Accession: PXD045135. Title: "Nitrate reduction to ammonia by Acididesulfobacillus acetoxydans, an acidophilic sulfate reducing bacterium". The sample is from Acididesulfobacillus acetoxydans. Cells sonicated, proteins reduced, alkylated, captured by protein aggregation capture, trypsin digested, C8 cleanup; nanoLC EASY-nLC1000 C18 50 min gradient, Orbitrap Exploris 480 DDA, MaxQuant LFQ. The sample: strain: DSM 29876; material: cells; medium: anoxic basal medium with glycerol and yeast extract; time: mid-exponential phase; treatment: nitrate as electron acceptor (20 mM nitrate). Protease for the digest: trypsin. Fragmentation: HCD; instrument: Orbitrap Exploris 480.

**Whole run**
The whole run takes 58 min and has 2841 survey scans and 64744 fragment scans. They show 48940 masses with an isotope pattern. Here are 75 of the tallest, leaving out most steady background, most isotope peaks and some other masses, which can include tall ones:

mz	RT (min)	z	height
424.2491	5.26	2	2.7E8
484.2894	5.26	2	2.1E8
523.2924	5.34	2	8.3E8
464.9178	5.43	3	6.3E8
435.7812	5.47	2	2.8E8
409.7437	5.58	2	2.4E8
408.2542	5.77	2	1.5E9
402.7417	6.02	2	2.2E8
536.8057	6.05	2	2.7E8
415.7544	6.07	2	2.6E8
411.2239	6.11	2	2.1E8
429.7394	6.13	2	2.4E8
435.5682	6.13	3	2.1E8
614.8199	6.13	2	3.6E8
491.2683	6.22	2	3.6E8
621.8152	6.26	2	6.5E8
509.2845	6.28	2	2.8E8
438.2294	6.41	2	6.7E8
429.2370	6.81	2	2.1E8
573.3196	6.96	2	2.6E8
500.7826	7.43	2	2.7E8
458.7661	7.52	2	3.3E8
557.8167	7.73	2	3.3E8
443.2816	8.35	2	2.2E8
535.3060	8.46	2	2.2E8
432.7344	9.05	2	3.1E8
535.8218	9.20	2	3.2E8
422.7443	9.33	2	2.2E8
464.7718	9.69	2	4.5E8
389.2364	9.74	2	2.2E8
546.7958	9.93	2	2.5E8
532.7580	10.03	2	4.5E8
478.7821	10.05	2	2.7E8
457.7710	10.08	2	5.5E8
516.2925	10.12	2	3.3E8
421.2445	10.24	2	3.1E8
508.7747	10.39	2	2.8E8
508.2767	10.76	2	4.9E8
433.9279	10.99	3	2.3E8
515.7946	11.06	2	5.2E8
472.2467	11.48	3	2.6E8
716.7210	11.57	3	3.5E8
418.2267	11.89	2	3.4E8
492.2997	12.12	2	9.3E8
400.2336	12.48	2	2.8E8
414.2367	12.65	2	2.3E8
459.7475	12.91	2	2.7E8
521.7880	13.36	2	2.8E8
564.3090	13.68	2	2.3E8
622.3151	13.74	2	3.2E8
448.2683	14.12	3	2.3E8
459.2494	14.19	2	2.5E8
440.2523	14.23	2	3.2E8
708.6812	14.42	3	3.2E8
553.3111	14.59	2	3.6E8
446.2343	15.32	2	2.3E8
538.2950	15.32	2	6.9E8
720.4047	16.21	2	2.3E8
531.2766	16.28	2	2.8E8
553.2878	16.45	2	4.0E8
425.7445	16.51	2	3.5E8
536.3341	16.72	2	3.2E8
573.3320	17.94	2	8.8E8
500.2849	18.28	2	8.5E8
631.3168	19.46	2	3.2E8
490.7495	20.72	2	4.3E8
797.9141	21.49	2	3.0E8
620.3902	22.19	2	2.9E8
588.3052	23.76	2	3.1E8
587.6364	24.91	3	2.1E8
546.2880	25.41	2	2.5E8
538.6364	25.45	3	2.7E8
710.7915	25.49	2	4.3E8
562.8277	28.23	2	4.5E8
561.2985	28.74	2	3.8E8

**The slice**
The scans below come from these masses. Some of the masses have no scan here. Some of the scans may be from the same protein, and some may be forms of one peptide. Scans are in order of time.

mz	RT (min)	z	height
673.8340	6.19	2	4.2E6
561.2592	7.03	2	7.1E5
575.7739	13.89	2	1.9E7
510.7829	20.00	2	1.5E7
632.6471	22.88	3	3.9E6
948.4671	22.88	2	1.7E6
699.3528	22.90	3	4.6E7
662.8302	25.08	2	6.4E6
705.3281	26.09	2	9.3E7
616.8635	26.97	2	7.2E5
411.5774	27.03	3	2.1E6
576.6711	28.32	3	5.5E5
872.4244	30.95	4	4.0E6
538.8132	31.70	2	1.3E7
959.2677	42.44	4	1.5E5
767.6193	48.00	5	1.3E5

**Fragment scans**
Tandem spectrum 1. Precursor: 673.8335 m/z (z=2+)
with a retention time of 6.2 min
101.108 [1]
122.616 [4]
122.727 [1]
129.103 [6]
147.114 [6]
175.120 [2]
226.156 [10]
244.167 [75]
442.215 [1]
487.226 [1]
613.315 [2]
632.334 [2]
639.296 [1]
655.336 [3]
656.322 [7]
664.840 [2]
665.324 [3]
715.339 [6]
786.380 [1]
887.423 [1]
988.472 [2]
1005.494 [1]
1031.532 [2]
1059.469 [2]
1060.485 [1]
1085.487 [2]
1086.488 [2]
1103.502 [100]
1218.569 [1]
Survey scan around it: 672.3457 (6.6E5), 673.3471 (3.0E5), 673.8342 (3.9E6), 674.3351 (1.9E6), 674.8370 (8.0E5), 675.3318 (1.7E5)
Match: SGGERIDATTDPK
Reliability: 99%
Source protein: Electron transfer flavoprotein small subunit (DEACI_2541, A0A8S0WZA0)
Interpreted peaks:
* 147.114 = y(1)
* 244.167 = y(2)
* 632.334 = y(6)
* 487.226 = b(5)
* 715.339 = b(7)
* 786.380 = b(8)
* 887.423 = b(9)
* 988.472 = b(10)
* 1103.502 = b(11)
* 129.103 = y(1)-H2O
* 226.156 = y(2)-H2O
* 1085.487 = b(11)-H2O
* 1086.488 = b(11)-NH3
* 664.840 = precursor-H2O²⁺
* 665.324 = precursor-NH3²⁺
* 101.108 = immonium K

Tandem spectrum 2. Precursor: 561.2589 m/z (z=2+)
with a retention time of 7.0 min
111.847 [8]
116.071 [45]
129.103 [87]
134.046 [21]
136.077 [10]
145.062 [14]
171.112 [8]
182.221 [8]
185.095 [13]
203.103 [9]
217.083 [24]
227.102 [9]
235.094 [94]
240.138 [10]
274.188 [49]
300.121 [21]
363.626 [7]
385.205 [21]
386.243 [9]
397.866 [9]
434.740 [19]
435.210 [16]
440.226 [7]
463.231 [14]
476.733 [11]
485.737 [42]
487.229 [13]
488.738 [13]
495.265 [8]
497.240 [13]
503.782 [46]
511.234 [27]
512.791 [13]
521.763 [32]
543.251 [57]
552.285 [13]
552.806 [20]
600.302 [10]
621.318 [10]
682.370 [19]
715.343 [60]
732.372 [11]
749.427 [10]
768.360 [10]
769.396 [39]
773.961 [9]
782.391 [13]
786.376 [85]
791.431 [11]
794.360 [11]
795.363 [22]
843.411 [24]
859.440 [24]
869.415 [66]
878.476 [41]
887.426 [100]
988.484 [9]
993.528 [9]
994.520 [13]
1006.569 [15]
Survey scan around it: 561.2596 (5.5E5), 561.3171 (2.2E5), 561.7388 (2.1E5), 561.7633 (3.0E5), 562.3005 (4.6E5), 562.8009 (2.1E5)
Against scan 1, this peptide measures about 225.15 Da lighter. Shared peaks include scan 1's b(5), b(7), b(8), b(9) and b(10).
Match: SGGERIDATTD
Reliability: 99%
Source protein: Electron transfer flavoprotein small subunit (DEACI_2541, A0A8S0WZA0)
Interpreted peaks:
* 134.046 = y(1)
* 235.094 = y(2)
* 145.062 = b(2)
* 487.229 = b(5)
* 715.343 = b(7)
* 786.376 = b(8)
* 887.426 = b(9)
* 988.484 = b(10)
* 217.083 = y(2)-H2O
* 768.360 = b(8)-H2O
* 869.415 = b(9)-H2O
* 435.210 = b(9)-H2O²⁺
* 485.737 = b(10)-H2O²⁺

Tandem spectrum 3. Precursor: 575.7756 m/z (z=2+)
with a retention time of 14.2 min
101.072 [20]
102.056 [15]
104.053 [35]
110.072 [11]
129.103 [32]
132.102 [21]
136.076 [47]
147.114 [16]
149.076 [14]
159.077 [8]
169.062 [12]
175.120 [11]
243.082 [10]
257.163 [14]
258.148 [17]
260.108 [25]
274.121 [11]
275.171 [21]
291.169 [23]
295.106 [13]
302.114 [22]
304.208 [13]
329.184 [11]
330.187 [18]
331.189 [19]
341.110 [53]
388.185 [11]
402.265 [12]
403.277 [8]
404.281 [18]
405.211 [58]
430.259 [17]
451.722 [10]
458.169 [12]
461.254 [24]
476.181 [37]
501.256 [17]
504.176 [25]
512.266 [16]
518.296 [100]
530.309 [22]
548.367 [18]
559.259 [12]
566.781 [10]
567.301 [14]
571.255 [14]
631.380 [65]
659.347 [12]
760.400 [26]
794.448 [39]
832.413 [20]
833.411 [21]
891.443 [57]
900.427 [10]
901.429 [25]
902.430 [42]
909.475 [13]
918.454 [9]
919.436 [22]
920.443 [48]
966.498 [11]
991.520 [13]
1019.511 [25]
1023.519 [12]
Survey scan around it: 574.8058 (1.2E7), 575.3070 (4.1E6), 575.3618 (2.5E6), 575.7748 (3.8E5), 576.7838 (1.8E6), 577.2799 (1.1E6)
Match: MQMTEGIANR
Reliability: 99%
Source protein: Methyl-accepting chemotaxis protein (MCP) signalling domain (DEACI_0168, A0A8S0Y064)
Interpreted peaks:
* 175.120 = y(1)
* 530.309 = y(5)
* 659.347 = y(6)
* 760.400 = y(7)
* 891.443 = y(8)
* 1019.511 = y(9)
* 260.108 = b(2)
* 501.256 = y(9)-H2O²⁺
* 243.082 = b(2)-NH3
* 101.072 = immonium Q
* 102.056 = immonium E
* 104.053 = immonium M

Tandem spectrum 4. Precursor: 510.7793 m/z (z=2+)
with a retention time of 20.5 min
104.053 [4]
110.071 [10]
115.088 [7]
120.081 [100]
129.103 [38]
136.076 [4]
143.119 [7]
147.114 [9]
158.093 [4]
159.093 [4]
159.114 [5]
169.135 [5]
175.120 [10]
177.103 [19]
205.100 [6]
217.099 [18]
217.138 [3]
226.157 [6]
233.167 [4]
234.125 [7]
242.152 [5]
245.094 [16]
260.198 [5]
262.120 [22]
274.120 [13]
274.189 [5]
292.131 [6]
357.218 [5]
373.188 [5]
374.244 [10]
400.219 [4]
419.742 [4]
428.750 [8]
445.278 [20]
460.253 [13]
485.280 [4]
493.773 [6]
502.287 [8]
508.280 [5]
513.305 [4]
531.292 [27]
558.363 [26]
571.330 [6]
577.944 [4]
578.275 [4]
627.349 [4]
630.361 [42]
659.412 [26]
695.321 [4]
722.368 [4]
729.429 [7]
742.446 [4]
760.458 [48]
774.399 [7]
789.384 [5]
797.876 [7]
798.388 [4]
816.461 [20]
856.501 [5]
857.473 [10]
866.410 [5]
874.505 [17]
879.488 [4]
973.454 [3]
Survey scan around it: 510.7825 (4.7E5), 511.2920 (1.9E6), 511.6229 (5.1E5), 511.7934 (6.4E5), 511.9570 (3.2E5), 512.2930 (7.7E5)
Match: GFSVVAGEVR
Reliability: 99%
Source protein: Methyl-accepting chemotaxis protein (MCP) signalling domain (DEACI_0168, A0A8S0Y064)
Interpreted peaks:
* 175.120 = y(1)
* 274.189 = y(2)
* 460.253 = y(4)
* 531.292 = y(5)
* 630.361 = y(6)
* 729.429 = y(7)
* 816.461 = y(8)
* 205.100 = b(2)
* 292.131 = b(3)
* 158.093 = y(1)-NH3
* 400.219 = y(8)-NH3²⁺
* 274.120 = b(3)-H2O
* 373.188 = b(4)-H2O
* 177.103 = a(2)
* 357.218 = SVVA internal
* 120.081 = immonium F

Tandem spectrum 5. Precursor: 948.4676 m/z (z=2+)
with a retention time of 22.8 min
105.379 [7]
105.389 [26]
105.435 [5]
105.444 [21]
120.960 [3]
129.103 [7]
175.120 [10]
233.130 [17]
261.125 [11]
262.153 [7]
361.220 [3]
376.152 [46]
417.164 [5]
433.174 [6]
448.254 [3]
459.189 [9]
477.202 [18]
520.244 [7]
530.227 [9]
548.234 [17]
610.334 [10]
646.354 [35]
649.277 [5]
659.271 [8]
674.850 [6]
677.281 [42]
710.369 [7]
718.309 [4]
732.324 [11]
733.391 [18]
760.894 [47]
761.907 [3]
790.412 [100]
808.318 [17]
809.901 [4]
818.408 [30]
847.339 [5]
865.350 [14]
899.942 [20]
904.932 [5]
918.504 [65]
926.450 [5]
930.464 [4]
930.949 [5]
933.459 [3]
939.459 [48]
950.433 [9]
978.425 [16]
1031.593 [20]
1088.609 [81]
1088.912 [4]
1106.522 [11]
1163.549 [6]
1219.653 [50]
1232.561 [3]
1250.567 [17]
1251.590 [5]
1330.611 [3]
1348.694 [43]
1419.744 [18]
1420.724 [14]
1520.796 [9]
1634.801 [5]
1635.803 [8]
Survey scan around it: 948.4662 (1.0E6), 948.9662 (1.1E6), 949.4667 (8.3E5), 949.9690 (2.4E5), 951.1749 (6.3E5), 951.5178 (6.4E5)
Match: PYDTAEMGLKGSPTSVSR
Reliability: 99%
Source protein: Electron transfer flavoprotein small subunit (DEACI_2541, A0A8S0WZA0)
Interpreted peaks:
* 175.120 = y(1)
* 262.153 = y(2)
* 361.220 = y(3)
* 448.254 = y(4)
* 646.354 = y(6)
* 733.391 = y(7)
* 790.412 = y(8)
* 918.504 = y(9)
* 1031.593 = y(10)
* 1088.609 = y(11)
* 1219.653 = y(12)
* 610.334 = y(12)²⁺
* 1348.694 = y(13)
* 674.850 = y(13)²⁺
* 1419.744 = y(14)
* 710.369 = y(14)²⁺
* 1520.796 = y(15)
* 760.894 = y(15)²⁺
* 1635.803 = y(16)
* 818.408 = y(16)²⁺
* 899.942 = y(17)²⁺
* 261.125 = b(2)
* 376.152 = b(3)
* 477.202 = b(4)
* 548.234 = b(5)
* 677.281 = b(6)
* 808.318 = b(7)
* 865.350 = b(8)
* 978.425 = b(9)
* 1106.522 = b(10)
* 1163.549 = b(11)
* 1250.567 = b(12)
* 1634.801 = b(16)
* 809.901 = y(16)-NH3²⁺
* 459.189 = b(4)-H2O
* 530.227 = b(5)-H2O
* 659.271 = b(6)-H2O
* 847.339 = b(8)-H2O
* 1232.561 = b(12)-H2O
* 1330.611 = b(13)-NH3
* 233.130 = a(2)
* 520.244 = a(5)
* 950.433 = a(9)
* 939.459 = precursor-H2O²⁺
* 417.164 = DTAE internal
* 433.174 = TAEM internal

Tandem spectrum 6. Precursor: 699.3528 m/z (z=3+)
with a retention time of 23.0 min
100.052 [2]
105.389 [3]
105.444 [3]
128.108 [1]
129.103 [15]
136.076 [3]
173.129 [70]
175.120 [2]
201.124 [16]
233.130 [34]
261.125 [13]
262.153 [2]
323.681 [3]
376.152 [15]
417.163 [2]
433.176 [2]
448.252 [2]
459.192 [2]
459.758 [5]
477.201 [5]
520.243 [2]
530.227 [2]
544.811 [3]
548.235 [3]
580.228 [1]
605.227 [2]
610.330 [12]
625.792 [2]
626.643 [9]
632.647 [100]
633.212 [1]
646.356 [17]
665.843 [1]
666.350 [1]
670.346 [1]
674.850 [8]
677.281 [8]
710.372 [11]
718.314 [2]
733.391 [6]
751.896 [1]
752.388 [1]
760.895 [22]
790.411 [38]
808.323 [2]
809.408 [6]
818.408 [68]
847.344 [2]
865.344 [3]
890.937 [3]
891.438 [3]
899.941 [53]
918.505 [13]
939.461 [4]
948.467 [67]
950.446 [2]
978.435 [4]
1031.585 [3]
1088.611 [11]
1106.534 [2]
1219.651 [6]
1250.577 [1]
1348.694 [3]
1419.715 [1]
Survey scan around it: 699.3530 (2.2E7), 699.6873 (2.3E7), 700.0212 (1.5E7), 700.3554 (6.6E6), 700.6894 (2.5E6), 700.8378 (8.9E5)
Relative to scan 5, this peptide measures about 200.12 Da heavier. The two peak together, so the shorter may have broken off the longer in the ion source. Recurring here: scan 5's y(12), y(12)²⁺, y(13), y(13)²⁺, y(14)²⁺, y(15)²⁺, y(16)²⁺ and y(17)²⁺.
Match: SLPYDTAEMGLKGSPTSVSR
Reliability: 99%
Source protein: Electron transfer flavoprotein small subunit (DEACI_2541, A0A8S0WZA0)
Interpreted peaks:
* 175.120 = y(1)
* 262.153 = y(2)
* 448.252 = y(4)
* 646.356 = y(6)
* 323.681 = y(6)²⁺
* 733.391 = y(7)
* 790.411 = y(8)
* 918.505 = y(9)
* 459.758 = y(9)²⁺
* 1031.585 = y(10)
* 1088.611 = y(11)
* 544.811 = y(11)²⁺
* 1219.651 = y(12)
* 610.330 = y(12)²⁺
* 1348.694 = y(13)
* 674.850 = y(13)²⁺
* 710.372 = y(14)²⁺
* 760.895 = y(15)²⁺
* 818.408 = y(16)²⁺
* 899.941 = y(17)²⁺
* 948.467 = y(18)²⁺
* 632.647 = y(18)³⁺
* 670.346 = y(19)³⁺
* 201.124 = b(2)
* 665.843 = y(13)-H2O²⁺
* 751.896 = y(15)-H2O²⁺
* 752.388 = y(15)-NH3²⁺
* 809.408 = y(16)-H2O²⁺
* 890.937 = y(17)-H2O²⁺
* 939.461 = y(18)-H2O²⁺
* 173.129 = a(2)
* 233.130 = PY-CO internal
* 261.125 = PY internal
* 376.152 = PYD internal
* 417.163 = DTAE internal
* 433.176 = TAEM internal
* 477.201 = PYDT internal
* 548.235 = PYDTA internal
* 677.281 = PYDTAE internal
* 136.076 = immonium Y
* 666.350 = y(13)-H2O²⁺ isotope
* 891.438 = y(17)-H2O²⁺ isotope

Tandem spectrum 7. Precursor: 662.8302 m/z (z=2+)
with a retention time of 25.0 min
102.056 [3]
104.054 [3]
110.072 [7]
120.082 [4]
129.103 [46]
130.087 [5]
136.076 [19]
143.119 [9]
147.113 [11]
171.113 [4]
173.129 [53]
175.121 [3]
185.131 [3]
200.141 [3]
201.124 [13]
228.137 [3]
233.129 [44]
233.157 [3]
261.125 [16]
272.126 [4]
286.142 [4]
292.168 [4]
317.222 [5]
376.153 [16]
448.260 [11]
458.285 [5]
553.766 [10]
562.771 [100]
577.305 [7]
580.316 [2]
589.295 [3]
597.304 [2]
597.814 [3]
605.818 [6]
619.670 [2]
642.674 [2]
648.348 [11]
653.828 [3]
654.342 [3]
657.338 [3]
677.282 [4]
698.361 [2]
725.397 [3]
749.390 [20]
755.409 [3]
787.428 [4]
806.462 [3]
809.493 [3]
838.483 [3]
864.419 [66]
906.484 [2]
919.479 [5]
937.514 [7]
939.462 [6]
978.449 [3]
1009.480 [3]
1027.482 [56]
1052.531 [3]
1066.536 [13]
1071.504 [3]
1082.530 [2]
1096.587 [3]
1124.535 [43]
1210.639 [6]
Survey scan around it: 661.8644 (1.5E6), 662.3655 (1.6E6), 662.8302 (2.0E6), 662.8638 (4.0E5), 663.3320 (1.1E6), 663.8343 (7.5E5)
Compared with scan 6, the neutral mass is about 771.39 Da lighter. Recurring here: scan 6's b(2). Moved by the same mass, divided by the ion's charge: that scan's y(9) to 147.113 (y(1) here), y(11) to 317.222 (y(3) here), y(12) to 448.260 (y(4) here), y(13) to 577.305 (y(5) here), y(18)²⁺ to 562.771 (y(10)²⁺ here).
Match: SLPYDTAEMGLK
Reliability: 99%
Source protein: Electron transfer flavoprotein small subunit (DEACI_2541, A0A8S0WZA0)
Interpreted peaks:
* 147.113 = y(1)
* 317.222 = y(3)
* 448.260 = y(4)
* 577.305 = y(5)
* 648.348 = y(6)
* 749.390 = y(7)
* 864.419 = y(8)
* 1027.482 = y(9)
* 1124.535 = y(10)
* 562.771 = y(10)²⁺
* 201.124 = b(2)
* 129.103 = y(1)-H2O
* 130.087 = y(1)-NH3
* 1009.480 = y(9)-H2O
* 553.766 = y(10)-H2O²⁺
* 173.129 = a(2)
* 653.828 = precursor-H2O²⁺
* 143.119 = GL-CO internal
* 171.113 = GL internal
* 233.129 = PY-CO internal
* 261.125 = PY internal
* 376.153 = PYD internal
* 677.282 = PYDTAE internal
* 102.056 = immonium E
* 104.054 = immonium M
* 136.076 = immonium Y

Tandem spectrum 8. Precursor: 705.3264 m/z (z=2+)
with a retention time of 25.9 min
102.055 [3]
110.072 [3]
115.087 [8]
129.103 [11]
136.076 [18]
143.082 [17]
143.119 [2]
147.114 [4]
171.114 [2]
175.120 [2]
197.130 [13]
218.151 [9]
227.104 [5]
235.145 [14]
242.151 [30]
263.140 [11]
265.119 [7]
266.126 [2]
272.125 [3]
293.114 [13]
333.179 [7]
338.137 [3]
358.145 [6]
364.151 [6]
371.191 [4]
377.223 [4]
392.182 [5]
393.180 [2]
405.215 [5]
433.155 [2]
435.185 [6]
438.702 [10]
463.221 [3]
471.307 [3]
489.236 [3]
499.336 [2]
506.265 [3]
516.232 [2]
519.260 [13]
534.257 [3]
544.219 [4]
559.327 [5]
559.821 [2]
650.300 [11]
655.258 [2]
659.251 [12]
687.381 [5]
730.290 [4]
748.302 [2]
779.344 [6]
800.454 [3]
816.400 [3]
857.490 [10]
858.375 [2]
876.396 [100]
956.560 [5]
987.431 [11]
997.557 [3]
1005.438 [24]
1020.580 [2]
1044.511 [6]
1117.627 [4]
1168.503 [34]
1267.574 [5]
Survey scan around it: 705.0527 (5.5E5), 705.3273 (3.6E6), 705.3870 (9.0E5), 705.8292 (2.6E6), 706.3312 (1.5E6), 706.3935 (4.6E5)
Match: AAVYEPEMWDAK
Reliability: 99%
Source protein: Electron transfer flavoprotein small subunit (DEACI_2541, A0A8S0WZA0)
Interpreted peaks:
* 147.114 = y(1)
* 218.151 = y(2)
* 333.179 = y(3)
* 519.260 = y(4)
* 650.300 = y(5)
* 779.344 = y(6)
* 876.396 = y(7)
* 438.702 = y(7)²⁺
* 1005.438 = y(8)
* 1168.503 = y(9)
* 1267.574 = y(10)
* 143.082 = b(2)
* 242.151 = b(3)
* 405.215 = b(4)
* 534.257 = b(5)
* 129.103 = y(1)-H2O
* 987.431 = y(8)-H2O
* 115.087 = a(2)
* 377.223 = a(4)
* 506.265 = a(5)
* 143.119 = AV-CO internal
* 171.114 = AV internal
* 227.104 = EP internal
* 235.145 = VY-CO internal
* 263.140 = VY internal
* 265.119 = YE-CO internal
* 293.114 = YE internal
* 358.145 = PEM internal
* 392.182 = VYE internal
* 433.155 = MWD internal
* 463.221 = AVYE internal
* 489.236 = VYEP internal
* 659.251 = PEMWD internal
* 730.290 = PEMWDA internal
* 102.055 = immonium E
* 136.076 = immonium Y

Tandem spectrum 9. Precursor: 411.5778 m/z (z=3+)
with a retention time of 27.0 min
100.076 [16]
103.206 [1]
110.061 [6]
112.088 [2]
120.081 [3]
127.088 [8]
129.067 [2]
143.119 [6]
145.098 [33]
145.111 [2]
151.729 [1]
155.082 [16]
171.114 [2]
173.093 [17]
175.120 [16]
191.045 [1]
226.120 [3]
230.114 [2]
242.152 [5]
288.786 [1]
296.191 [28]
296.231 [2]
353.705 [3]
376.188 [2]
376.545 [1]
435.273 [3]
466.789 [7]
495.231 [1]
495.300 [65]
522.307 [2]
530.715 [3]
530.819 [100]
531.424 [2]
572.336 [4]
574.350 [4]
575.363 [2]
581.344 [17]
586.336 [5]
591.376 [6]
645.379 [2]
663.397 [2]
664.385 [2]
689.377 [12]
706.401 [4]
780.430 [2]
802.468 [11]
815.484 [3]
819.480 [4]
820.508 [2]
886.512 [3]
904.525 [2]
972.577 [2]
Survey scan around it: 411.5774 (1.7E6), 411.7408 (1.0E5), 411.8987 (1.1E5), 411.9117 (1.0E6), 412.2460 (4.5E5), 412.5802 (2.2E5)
Match: ATAGIIDFIRR
Reliability: 99%
Source protein: Methyl-accepting chemotaxis protein (MCP) signalling domain (DEACI_0168, A0A8S0Y064)
Interpreted peaks:
* 175.120 = y(1)
* 591.376 = y(4)
* 296.191 = y(4)²⁺
* 706.401 = y(5)
* 353.705 = y(5)²⁺
* 819.480 = y(6)
* 466.789 = y(7)²⁺
* 495.300 = y(8)²⁺
* 530.819 = y(9)²⁺
* 581.344 = y(10)²⁺
* 173.093 = b(2)
* 574.350 = y(4)-NH3
* 689.377 = y(5)-NH3
* 802.468 = y(6)-NH3
* 522.307 = y(9)-NH3²⁺
* 572.336 = y(10)-H2O²⁺
* 155.082 = b(2)-H2O
* 226.120 = b(3)-H2O
* 145.098 = a(2)
* 129.067 = AG internal
* 143.119 = GI-CO internal
* 171.114 = GI internal
* 230.114 = TAG internal
* 242.152 = AGI internal
* 376.188 = IDF internal
* 112.088 = immonium R-NH3
* 120.081 = immonium F

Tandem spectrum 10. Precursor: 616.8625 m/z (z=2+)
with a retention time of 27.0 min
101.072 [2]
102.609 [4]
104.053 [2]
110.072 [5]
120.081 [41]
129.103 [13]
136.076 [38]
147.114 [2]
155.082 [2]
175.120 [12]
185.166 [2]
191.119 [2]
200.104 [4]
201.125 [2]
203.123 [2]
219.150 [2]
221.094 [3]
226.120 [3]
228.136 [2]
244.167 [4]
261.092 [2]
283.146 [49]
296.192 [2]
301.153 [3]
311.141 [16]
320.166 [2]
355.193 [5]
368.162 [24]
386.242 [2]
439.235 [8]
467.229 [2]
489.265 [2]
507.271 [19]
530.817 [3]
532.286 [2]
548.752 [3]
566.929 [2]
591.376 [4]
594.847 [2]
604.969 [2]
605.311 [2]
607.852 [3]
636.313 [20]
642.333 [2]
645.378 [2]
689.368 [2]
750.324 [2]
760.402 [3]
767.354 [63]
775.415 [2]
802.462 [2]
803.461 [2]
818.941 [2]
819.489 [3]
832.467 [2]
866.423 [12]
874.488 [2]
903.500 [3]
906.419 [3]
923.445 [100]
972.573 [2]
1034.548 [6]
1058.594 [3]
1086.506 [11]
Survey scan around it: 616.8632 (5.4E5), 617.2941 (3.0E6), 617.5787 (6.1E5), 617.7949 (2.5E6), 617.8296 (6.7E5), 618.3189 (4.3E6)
Same neutral mass as scan 9, at another charge and at about the same time. The peaks in common include that scan's y(1), y(4), y(6) and y(9)²⁺.
Match: ATAGIIDFIRR
Reliability: 99%
Source protein: Methyl-accepting chemotaxis protein (MCP) signalling domain (DEACI_0168, A0A8S0Y064)
Interpreted peaks:
* 175.120 = y(1)
* 591.376 = y(4)
* 819.489 = y(6)
* 530.817 = y(9)²⁺
* 301.153 = b(4)
* 1058.594 = b(10)
* 689.368 = y(5)-NH3
* 802.462 = y(6)-NH3
* 972.573 = y(8)-NH3
* 155.082 = b(2)-H2O
* 226.120 = b(3)-H2O
* 283.146 = b(4)-H2O
* 607.852 = precursor-H2O²⁺
* 120.081 = immonium F
Probable co-eluting peptide: FYGVMEGQFR (2+), giving b(2) 311.141, b(3) 368.162, b(4) 467.229, y(4) 507.271, y(5) 636.313, y(6) 767.354, y(7) 866.423, y(8) 923.445, y(9) 1086.506

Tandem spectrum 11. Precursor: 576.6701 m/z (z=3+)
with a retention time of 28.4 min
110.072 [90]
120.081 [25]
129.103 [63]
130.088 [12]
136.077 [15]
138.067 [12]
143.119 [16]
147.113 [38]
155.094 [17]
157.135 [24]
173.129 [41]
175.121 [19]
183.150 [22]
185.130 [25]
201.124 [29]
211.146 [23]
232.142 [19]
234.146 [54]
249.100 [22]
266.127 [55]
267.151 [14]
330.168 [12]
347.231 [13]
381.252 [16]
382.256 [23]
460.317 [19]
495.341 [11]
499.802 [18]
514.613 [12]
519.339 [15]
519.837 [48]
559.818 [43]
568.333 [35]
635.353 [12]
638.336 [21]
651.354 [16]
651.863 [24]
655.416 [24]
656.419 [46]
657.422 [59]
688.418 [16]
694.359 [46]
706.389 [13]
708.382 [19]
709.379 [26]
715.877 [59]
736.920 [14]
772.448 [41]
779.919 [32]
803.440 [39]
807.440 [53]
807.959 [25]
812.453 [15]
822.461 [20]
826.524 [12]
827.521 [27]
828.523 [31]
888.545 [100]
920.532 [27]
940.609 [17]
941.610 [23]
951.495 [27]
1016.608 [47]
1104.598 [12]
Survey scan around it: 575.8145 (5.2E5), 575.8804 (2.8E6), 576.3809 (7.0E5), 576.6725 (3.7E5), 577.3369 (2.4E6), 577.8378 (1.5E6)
Match: IAAGLVVSTLREEELK
Reliability: 90%
Source protein: Methyl-accepting chemotaxis protein (MCP) signalling domain (DEACI_0168, A0A8S0Y064)
Interpreted peaks:
* 147.113 = y(1)
* 803.440 = y(6)
* 1104.598 = y(9)
* 651.863 = y(11)²⁺
* 736.920 = y(13)²⁺
* 772.448 = y(14)²⁺
* 807.959 = y(15)²⁺
* 185.130 = b(2)
* 129.103 = y(1)-H2O
* 130.088 = y(1)-NH3
* 157.135 = a(2)
Probable co-eluting peptide: HQSILDILSK (2+), giving y(2) 234.146, b(2) 266.127, y(3) 347.231, y(4) 460.317, b(6) 694.359, b(7) 807.440, y(8) 888.545, y(9) 1016.608

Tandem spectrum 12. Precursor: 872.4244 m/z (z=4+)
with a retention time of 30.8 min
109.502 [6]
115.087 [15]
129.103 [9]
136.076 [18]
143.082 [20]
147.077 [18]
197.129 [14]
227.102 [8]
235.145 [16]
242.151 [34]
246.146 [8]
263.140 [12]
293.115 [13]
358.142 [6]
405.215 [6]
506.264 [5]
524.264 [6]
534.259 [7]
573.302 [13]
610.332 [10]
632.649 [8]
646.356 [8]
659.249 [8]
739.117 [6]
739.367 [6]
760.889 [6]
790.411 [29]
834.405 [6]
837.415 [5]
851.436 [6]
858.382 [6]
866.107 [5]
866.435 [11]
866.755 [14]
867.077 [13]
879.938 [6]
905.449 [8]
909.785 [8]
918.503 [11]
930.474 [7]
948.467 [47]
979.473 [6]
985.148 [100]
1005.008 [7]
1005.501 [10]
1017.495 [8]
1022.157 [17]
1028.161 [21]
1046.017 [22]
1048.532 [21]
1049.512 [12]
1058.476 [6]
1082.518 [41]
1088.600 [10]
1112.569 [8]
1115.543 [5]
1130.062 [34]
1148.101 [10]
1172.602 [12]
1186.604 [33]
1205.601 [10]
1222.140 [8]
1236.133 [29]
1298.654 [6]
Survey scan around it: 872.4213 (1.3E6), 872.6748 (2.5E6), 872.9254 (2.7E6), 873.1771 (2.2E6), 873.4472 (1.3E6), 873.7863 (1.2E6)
Compared with scan 6, this peptide measures about 1390.63 Da heavier. Shared peaks include scan 6's y(6), y(8), y(9), y(11), y(12)²⁺, y(15)²⁺, y(18)²⁺ and y(18)³⁺.
Match: AAVYEPEMWDAKSLPYDTAEMGLKGSPTSVSR
Reliability: 99%
Source protein: Electron transfer flavoprotein small subunit (DEACI_2541, A0A8S0WZA0)
Interpreted peaks:
* 646.356 = y(6)
* 790.411 = y(8)
* 918.503 = y(9)
* 1088.600 = y(11)
* 610.332 = y(12)²⁺
* 760.889 = y(15)²⁺
* 948.467 = y(18)²⁺
* 632.649 = y(18)³⁺
* 1005.008 = y(19)²⁺
* 1048.532 = y(20)²⁺
* 1112.569 = y(21)²⁺
* 1148.101 = y(22)²⁺
* 1205.601 = y(23)²⁺
* 1298.654 = y(24)²⁺
* 866.107 = y(24)³⁺
* 909.785 = y(25)³⁺
* 985.148 = y(27)³⁺
* 1028.161 = y(28)³⁺
* 1082.518 = y(29)³⁺
* 1115.543 = y(30)³⁺
* 143.082 = b(2)
* 242.151 = b(3)
* 405.215 = b(4)
* 534.259 = b(5)
* 115.087 = a(2)
* 506.264 = a(5)
* 227.102 = EP internal
* 235.145 = VY-CO internal
* 263.140 = VY internal
* 293.115 = YE internal
* 659.249 = PEMWD internal
* 136.076 = immonium Y
* 866.435 = y(24)³⁺ isotope
* 1005.501 = y(19)²⁺ isotope

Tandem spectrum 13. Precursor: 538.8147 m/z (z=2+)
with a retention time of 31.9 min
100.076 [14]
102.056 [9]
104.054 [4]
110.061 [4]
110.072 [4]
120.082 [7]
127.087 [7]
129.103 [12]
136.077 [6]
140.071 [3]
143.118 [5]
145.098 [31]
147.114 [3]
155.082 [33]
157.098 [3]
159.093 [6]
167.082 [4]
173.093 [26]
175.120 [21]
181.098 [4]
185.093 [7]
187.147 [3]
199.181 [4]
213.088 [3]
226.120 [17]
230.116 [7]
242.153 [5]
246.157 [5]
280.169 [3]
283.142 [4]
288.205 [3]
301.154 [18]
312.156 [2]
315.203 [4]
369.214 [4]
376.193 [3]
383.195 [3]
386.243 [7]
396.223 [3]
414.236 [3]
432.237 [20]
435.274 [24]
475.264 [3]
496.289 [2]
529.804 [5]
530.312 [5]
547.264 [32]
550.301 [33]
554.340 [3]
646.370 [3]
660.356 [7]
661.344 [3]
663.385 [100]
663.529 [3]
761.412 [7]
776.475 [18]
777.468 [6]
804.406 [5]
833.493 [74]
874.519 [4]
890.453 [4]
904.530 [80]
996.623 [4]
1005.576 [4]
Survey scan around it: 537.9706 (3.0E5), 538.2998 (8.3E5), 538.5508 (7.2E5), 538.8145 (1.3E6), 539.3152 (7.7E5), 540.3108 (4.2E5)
Relative to scan 10, this peptide measures about 156.10 Da lighter. Shared peaks include that scan's b(4) and y(1). Moved by the same mass: scan 10's y(4) to 435.274 (y(3) here), y(6) to 663.385 (y(5) here).
Match: ATAGIIDFIR
Reliability: 99%
Source protein: Methyl-accepting chemotaxis protein (MCP) signalling domain (DEACI_0168, A0A8S0Y064)
Interpreted peaks:
* 175.120 = y(1)
* 288.205 = y(2)
* 435.274 = y(3)
* 550.301 = y(4)
* 663.385 = y(5)
* 776.475 = y(6)
* 833.493 = y(7)
* 904.530 = y(8)
* 1005.576 = y(9)
* 173.093 = b(2)
* 301.154 = b(4)
* 414.236 = b(5)
* 155.082 = b(2)-H2O
* 226.120 = b(3)-H2O
* 283.142 = b(4)-H2O
* 396.223 = b(5)-H2O
* 145.098 = a(2)
* 386.243 = a(5)
* 529.804 = precursor-H2O²⁺
* 230.116 = TAG internal
* 242.153 = AGI internal
* 120.082 = immonium F

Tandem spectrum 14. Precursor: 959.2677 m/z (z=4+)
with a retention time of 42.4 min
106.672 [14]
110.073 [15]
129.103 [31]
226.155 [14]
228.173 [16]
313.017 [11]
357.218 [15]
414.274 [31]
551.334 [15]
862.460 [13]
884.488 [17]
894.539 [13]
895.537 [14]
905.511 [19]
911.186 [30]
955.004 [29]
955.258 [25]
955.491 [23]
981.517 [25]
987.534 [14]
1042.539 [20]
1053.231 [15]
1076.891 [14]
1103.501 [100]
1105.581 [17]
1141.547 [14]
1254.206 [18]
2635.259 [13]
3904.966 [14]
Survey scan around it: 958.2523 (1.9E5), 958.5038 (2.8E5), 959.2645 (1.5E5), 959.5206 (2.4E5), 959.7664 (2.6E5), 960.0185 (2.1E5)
Match: SGGERIDATTDPKGAVANLVEKVFQENIIMVHPAVK
Reliability: 60%
Source protein: Electron transfer flavoprotein small subunit (DEACI_2541, A0A8S0WZA0), if the peptide is right
Interpreted peaks:
* 414.274 = y(4)
* 551.334 = y(5)
* 894.539 = y(8)
* 911.186 = y(25)³⁺
* 1103.501 = b(11)
* 1105.581 = b(22)²⁺
* 129.103 = y(1)-H2O
* 228.173 = y(2)-H2O
* 955.004 = precursor-NH3⁴⁺
* 226.155 = PK internal
* 357.218 = VEK internal
* 110.073 = immonium H
* 895.537 = y(8) isotope
* 955.258 = precursor-NH3⁴⁺ isotope

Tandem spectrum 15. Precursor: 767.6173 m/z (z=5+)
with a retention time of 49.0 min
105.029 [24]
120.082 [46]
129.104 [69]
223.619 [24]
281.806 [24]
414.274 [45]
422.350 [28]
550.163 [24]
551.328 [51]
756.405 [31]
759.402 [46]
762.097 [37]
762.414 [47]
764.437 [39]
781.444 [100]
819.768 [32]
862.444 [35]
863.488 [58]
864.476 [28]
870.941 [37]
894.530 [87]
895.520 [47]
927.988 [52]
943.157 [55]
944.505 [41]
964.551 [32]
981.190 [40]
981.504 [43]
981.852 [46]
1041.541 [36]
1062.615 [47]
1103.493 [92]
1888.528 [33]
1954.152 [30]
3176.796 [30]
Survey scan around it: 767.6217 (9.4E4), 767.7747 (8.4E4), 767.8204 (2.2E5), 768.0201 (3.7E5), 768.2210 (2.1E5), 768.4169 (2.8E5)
Match: SGGERIDATTDPKGAVANLVEKVFQENIIMVHPAVK
Reliability: 60%
Source protein: Electron transfer flavoprotein small subunit (DEACI_2541, A0A8S0WZA0), if the peptide is right
Interpreted peaks:
* 414.274 = y(4)
* 551.328 = y(5)
* 781.444 = y(7)
* 894.530 = y(8)
* 1103.493 = b(11)
* 870.941 = b(18)²⁺
* 1041.541 = b(21)²⁺
* 943.157 = b(27)³⁺
* 129.104 = y(1)-H2O
* 120.082 = immonium F

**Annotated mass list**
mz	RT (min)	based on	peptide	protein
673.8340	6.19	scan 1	SGGERIDATTDPK	Electron transfer flavoprotein small subunit (A0A8S0WZA0)
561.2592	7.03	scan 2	SGGERIDATTD	Electron transfer flavoprotein small subunit (A0A8S0WZA0)
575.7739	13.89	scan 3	MQMTEGIANR	Methyl-accepting chemotaxis protein (MCP) signalling domain (A0A8S0Y064)
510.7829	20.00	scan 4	GFSVVAGEVR	Methyl-accepting chemotaxis protein (MCP) signalling domain (A0A8S0Y064)
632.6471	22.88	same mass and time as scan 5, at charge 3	PYDTAEMGLKGSPTSVSR	Electron transfer flavoprotein small subunit (A0A8S0WZA0)
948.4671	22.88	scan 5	PYDTAEMGLKGSPTSVSR	Electron transfer flavoprotein small subunit (A0A8S0WZA0)
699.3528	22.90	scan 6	SLPYDTAEMGLKGSPTSVSR	Electron transfer flavoprotein small subunit (A0A8S0WZA0)
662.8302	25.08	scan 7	SLPYDTAEMGLK	Electron transfer flavoprotein small subunit (A0A8S0WZA0)
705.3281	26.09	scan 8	AAVYEPEMWDAK	Electron transfer flavoprotein small subunit (A0A8S0WZA0)
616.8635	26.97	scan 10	ATAGIIDFIRR	Methyl-accepting chemotaxis protein (MCP) signalling domain (A0A8S0Y064)
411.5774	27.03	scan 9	ATAGIIDFIRR	Methyl-accepting chemotaxis protein (MCP) signalling domain (A0A8S0Y064)
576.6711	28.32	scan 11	IAAGLVVSTLREEELK	Methyl-accepting chemotaxis protein (MCP) signalling domain (A0A8S0Y064)
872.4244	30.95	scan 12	AAVYEPEMWDAKSLPYDTAEMGLKGSPTSVSR	Electron transfer flavoprotein small subunit (A0A8S0WZA0)
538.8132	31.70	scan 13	ATAGIIDFIR	Methyl-accepting chemotaxis protein (MCP) signalling domain (A0A8S0Y064)
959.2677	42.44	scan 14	SGGERIDATTDPKGAVANLVEKVFQENIIMVHPAVK (uncertain)	Electron transfer flavoprotein small subunit (A0A8S0WZA0), if the peptide is right
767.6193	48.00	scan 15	SGGERIDATTDPKGAVANLVEKVFQENIIMVHPAVK (uncertain)	Electron transfer flavoprotein small subunit (A0A8S0WZA0), if the peptide is right

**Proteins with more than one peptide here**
- Scans 1, 2, 5, 6, 7, 8 and 12: 7 peptides of Electron transfer flavoprotein small subunit (DEACI_2541, A0A8S0WZA0). These scans cover residues 199-230 and 238-250 of its 277 residues. Scans 14 and 15 may belong here too.
- Scans 3, 4, 9, 10, 11 and 13: 5 peptides of Methyl-accepting chemotaxis protein (MCP) signalling domain (DEACI_0168, A0A8S0Y064). These scans cover residues 1-10, 106-121, 172-182 and 207-216 of its 285 residues.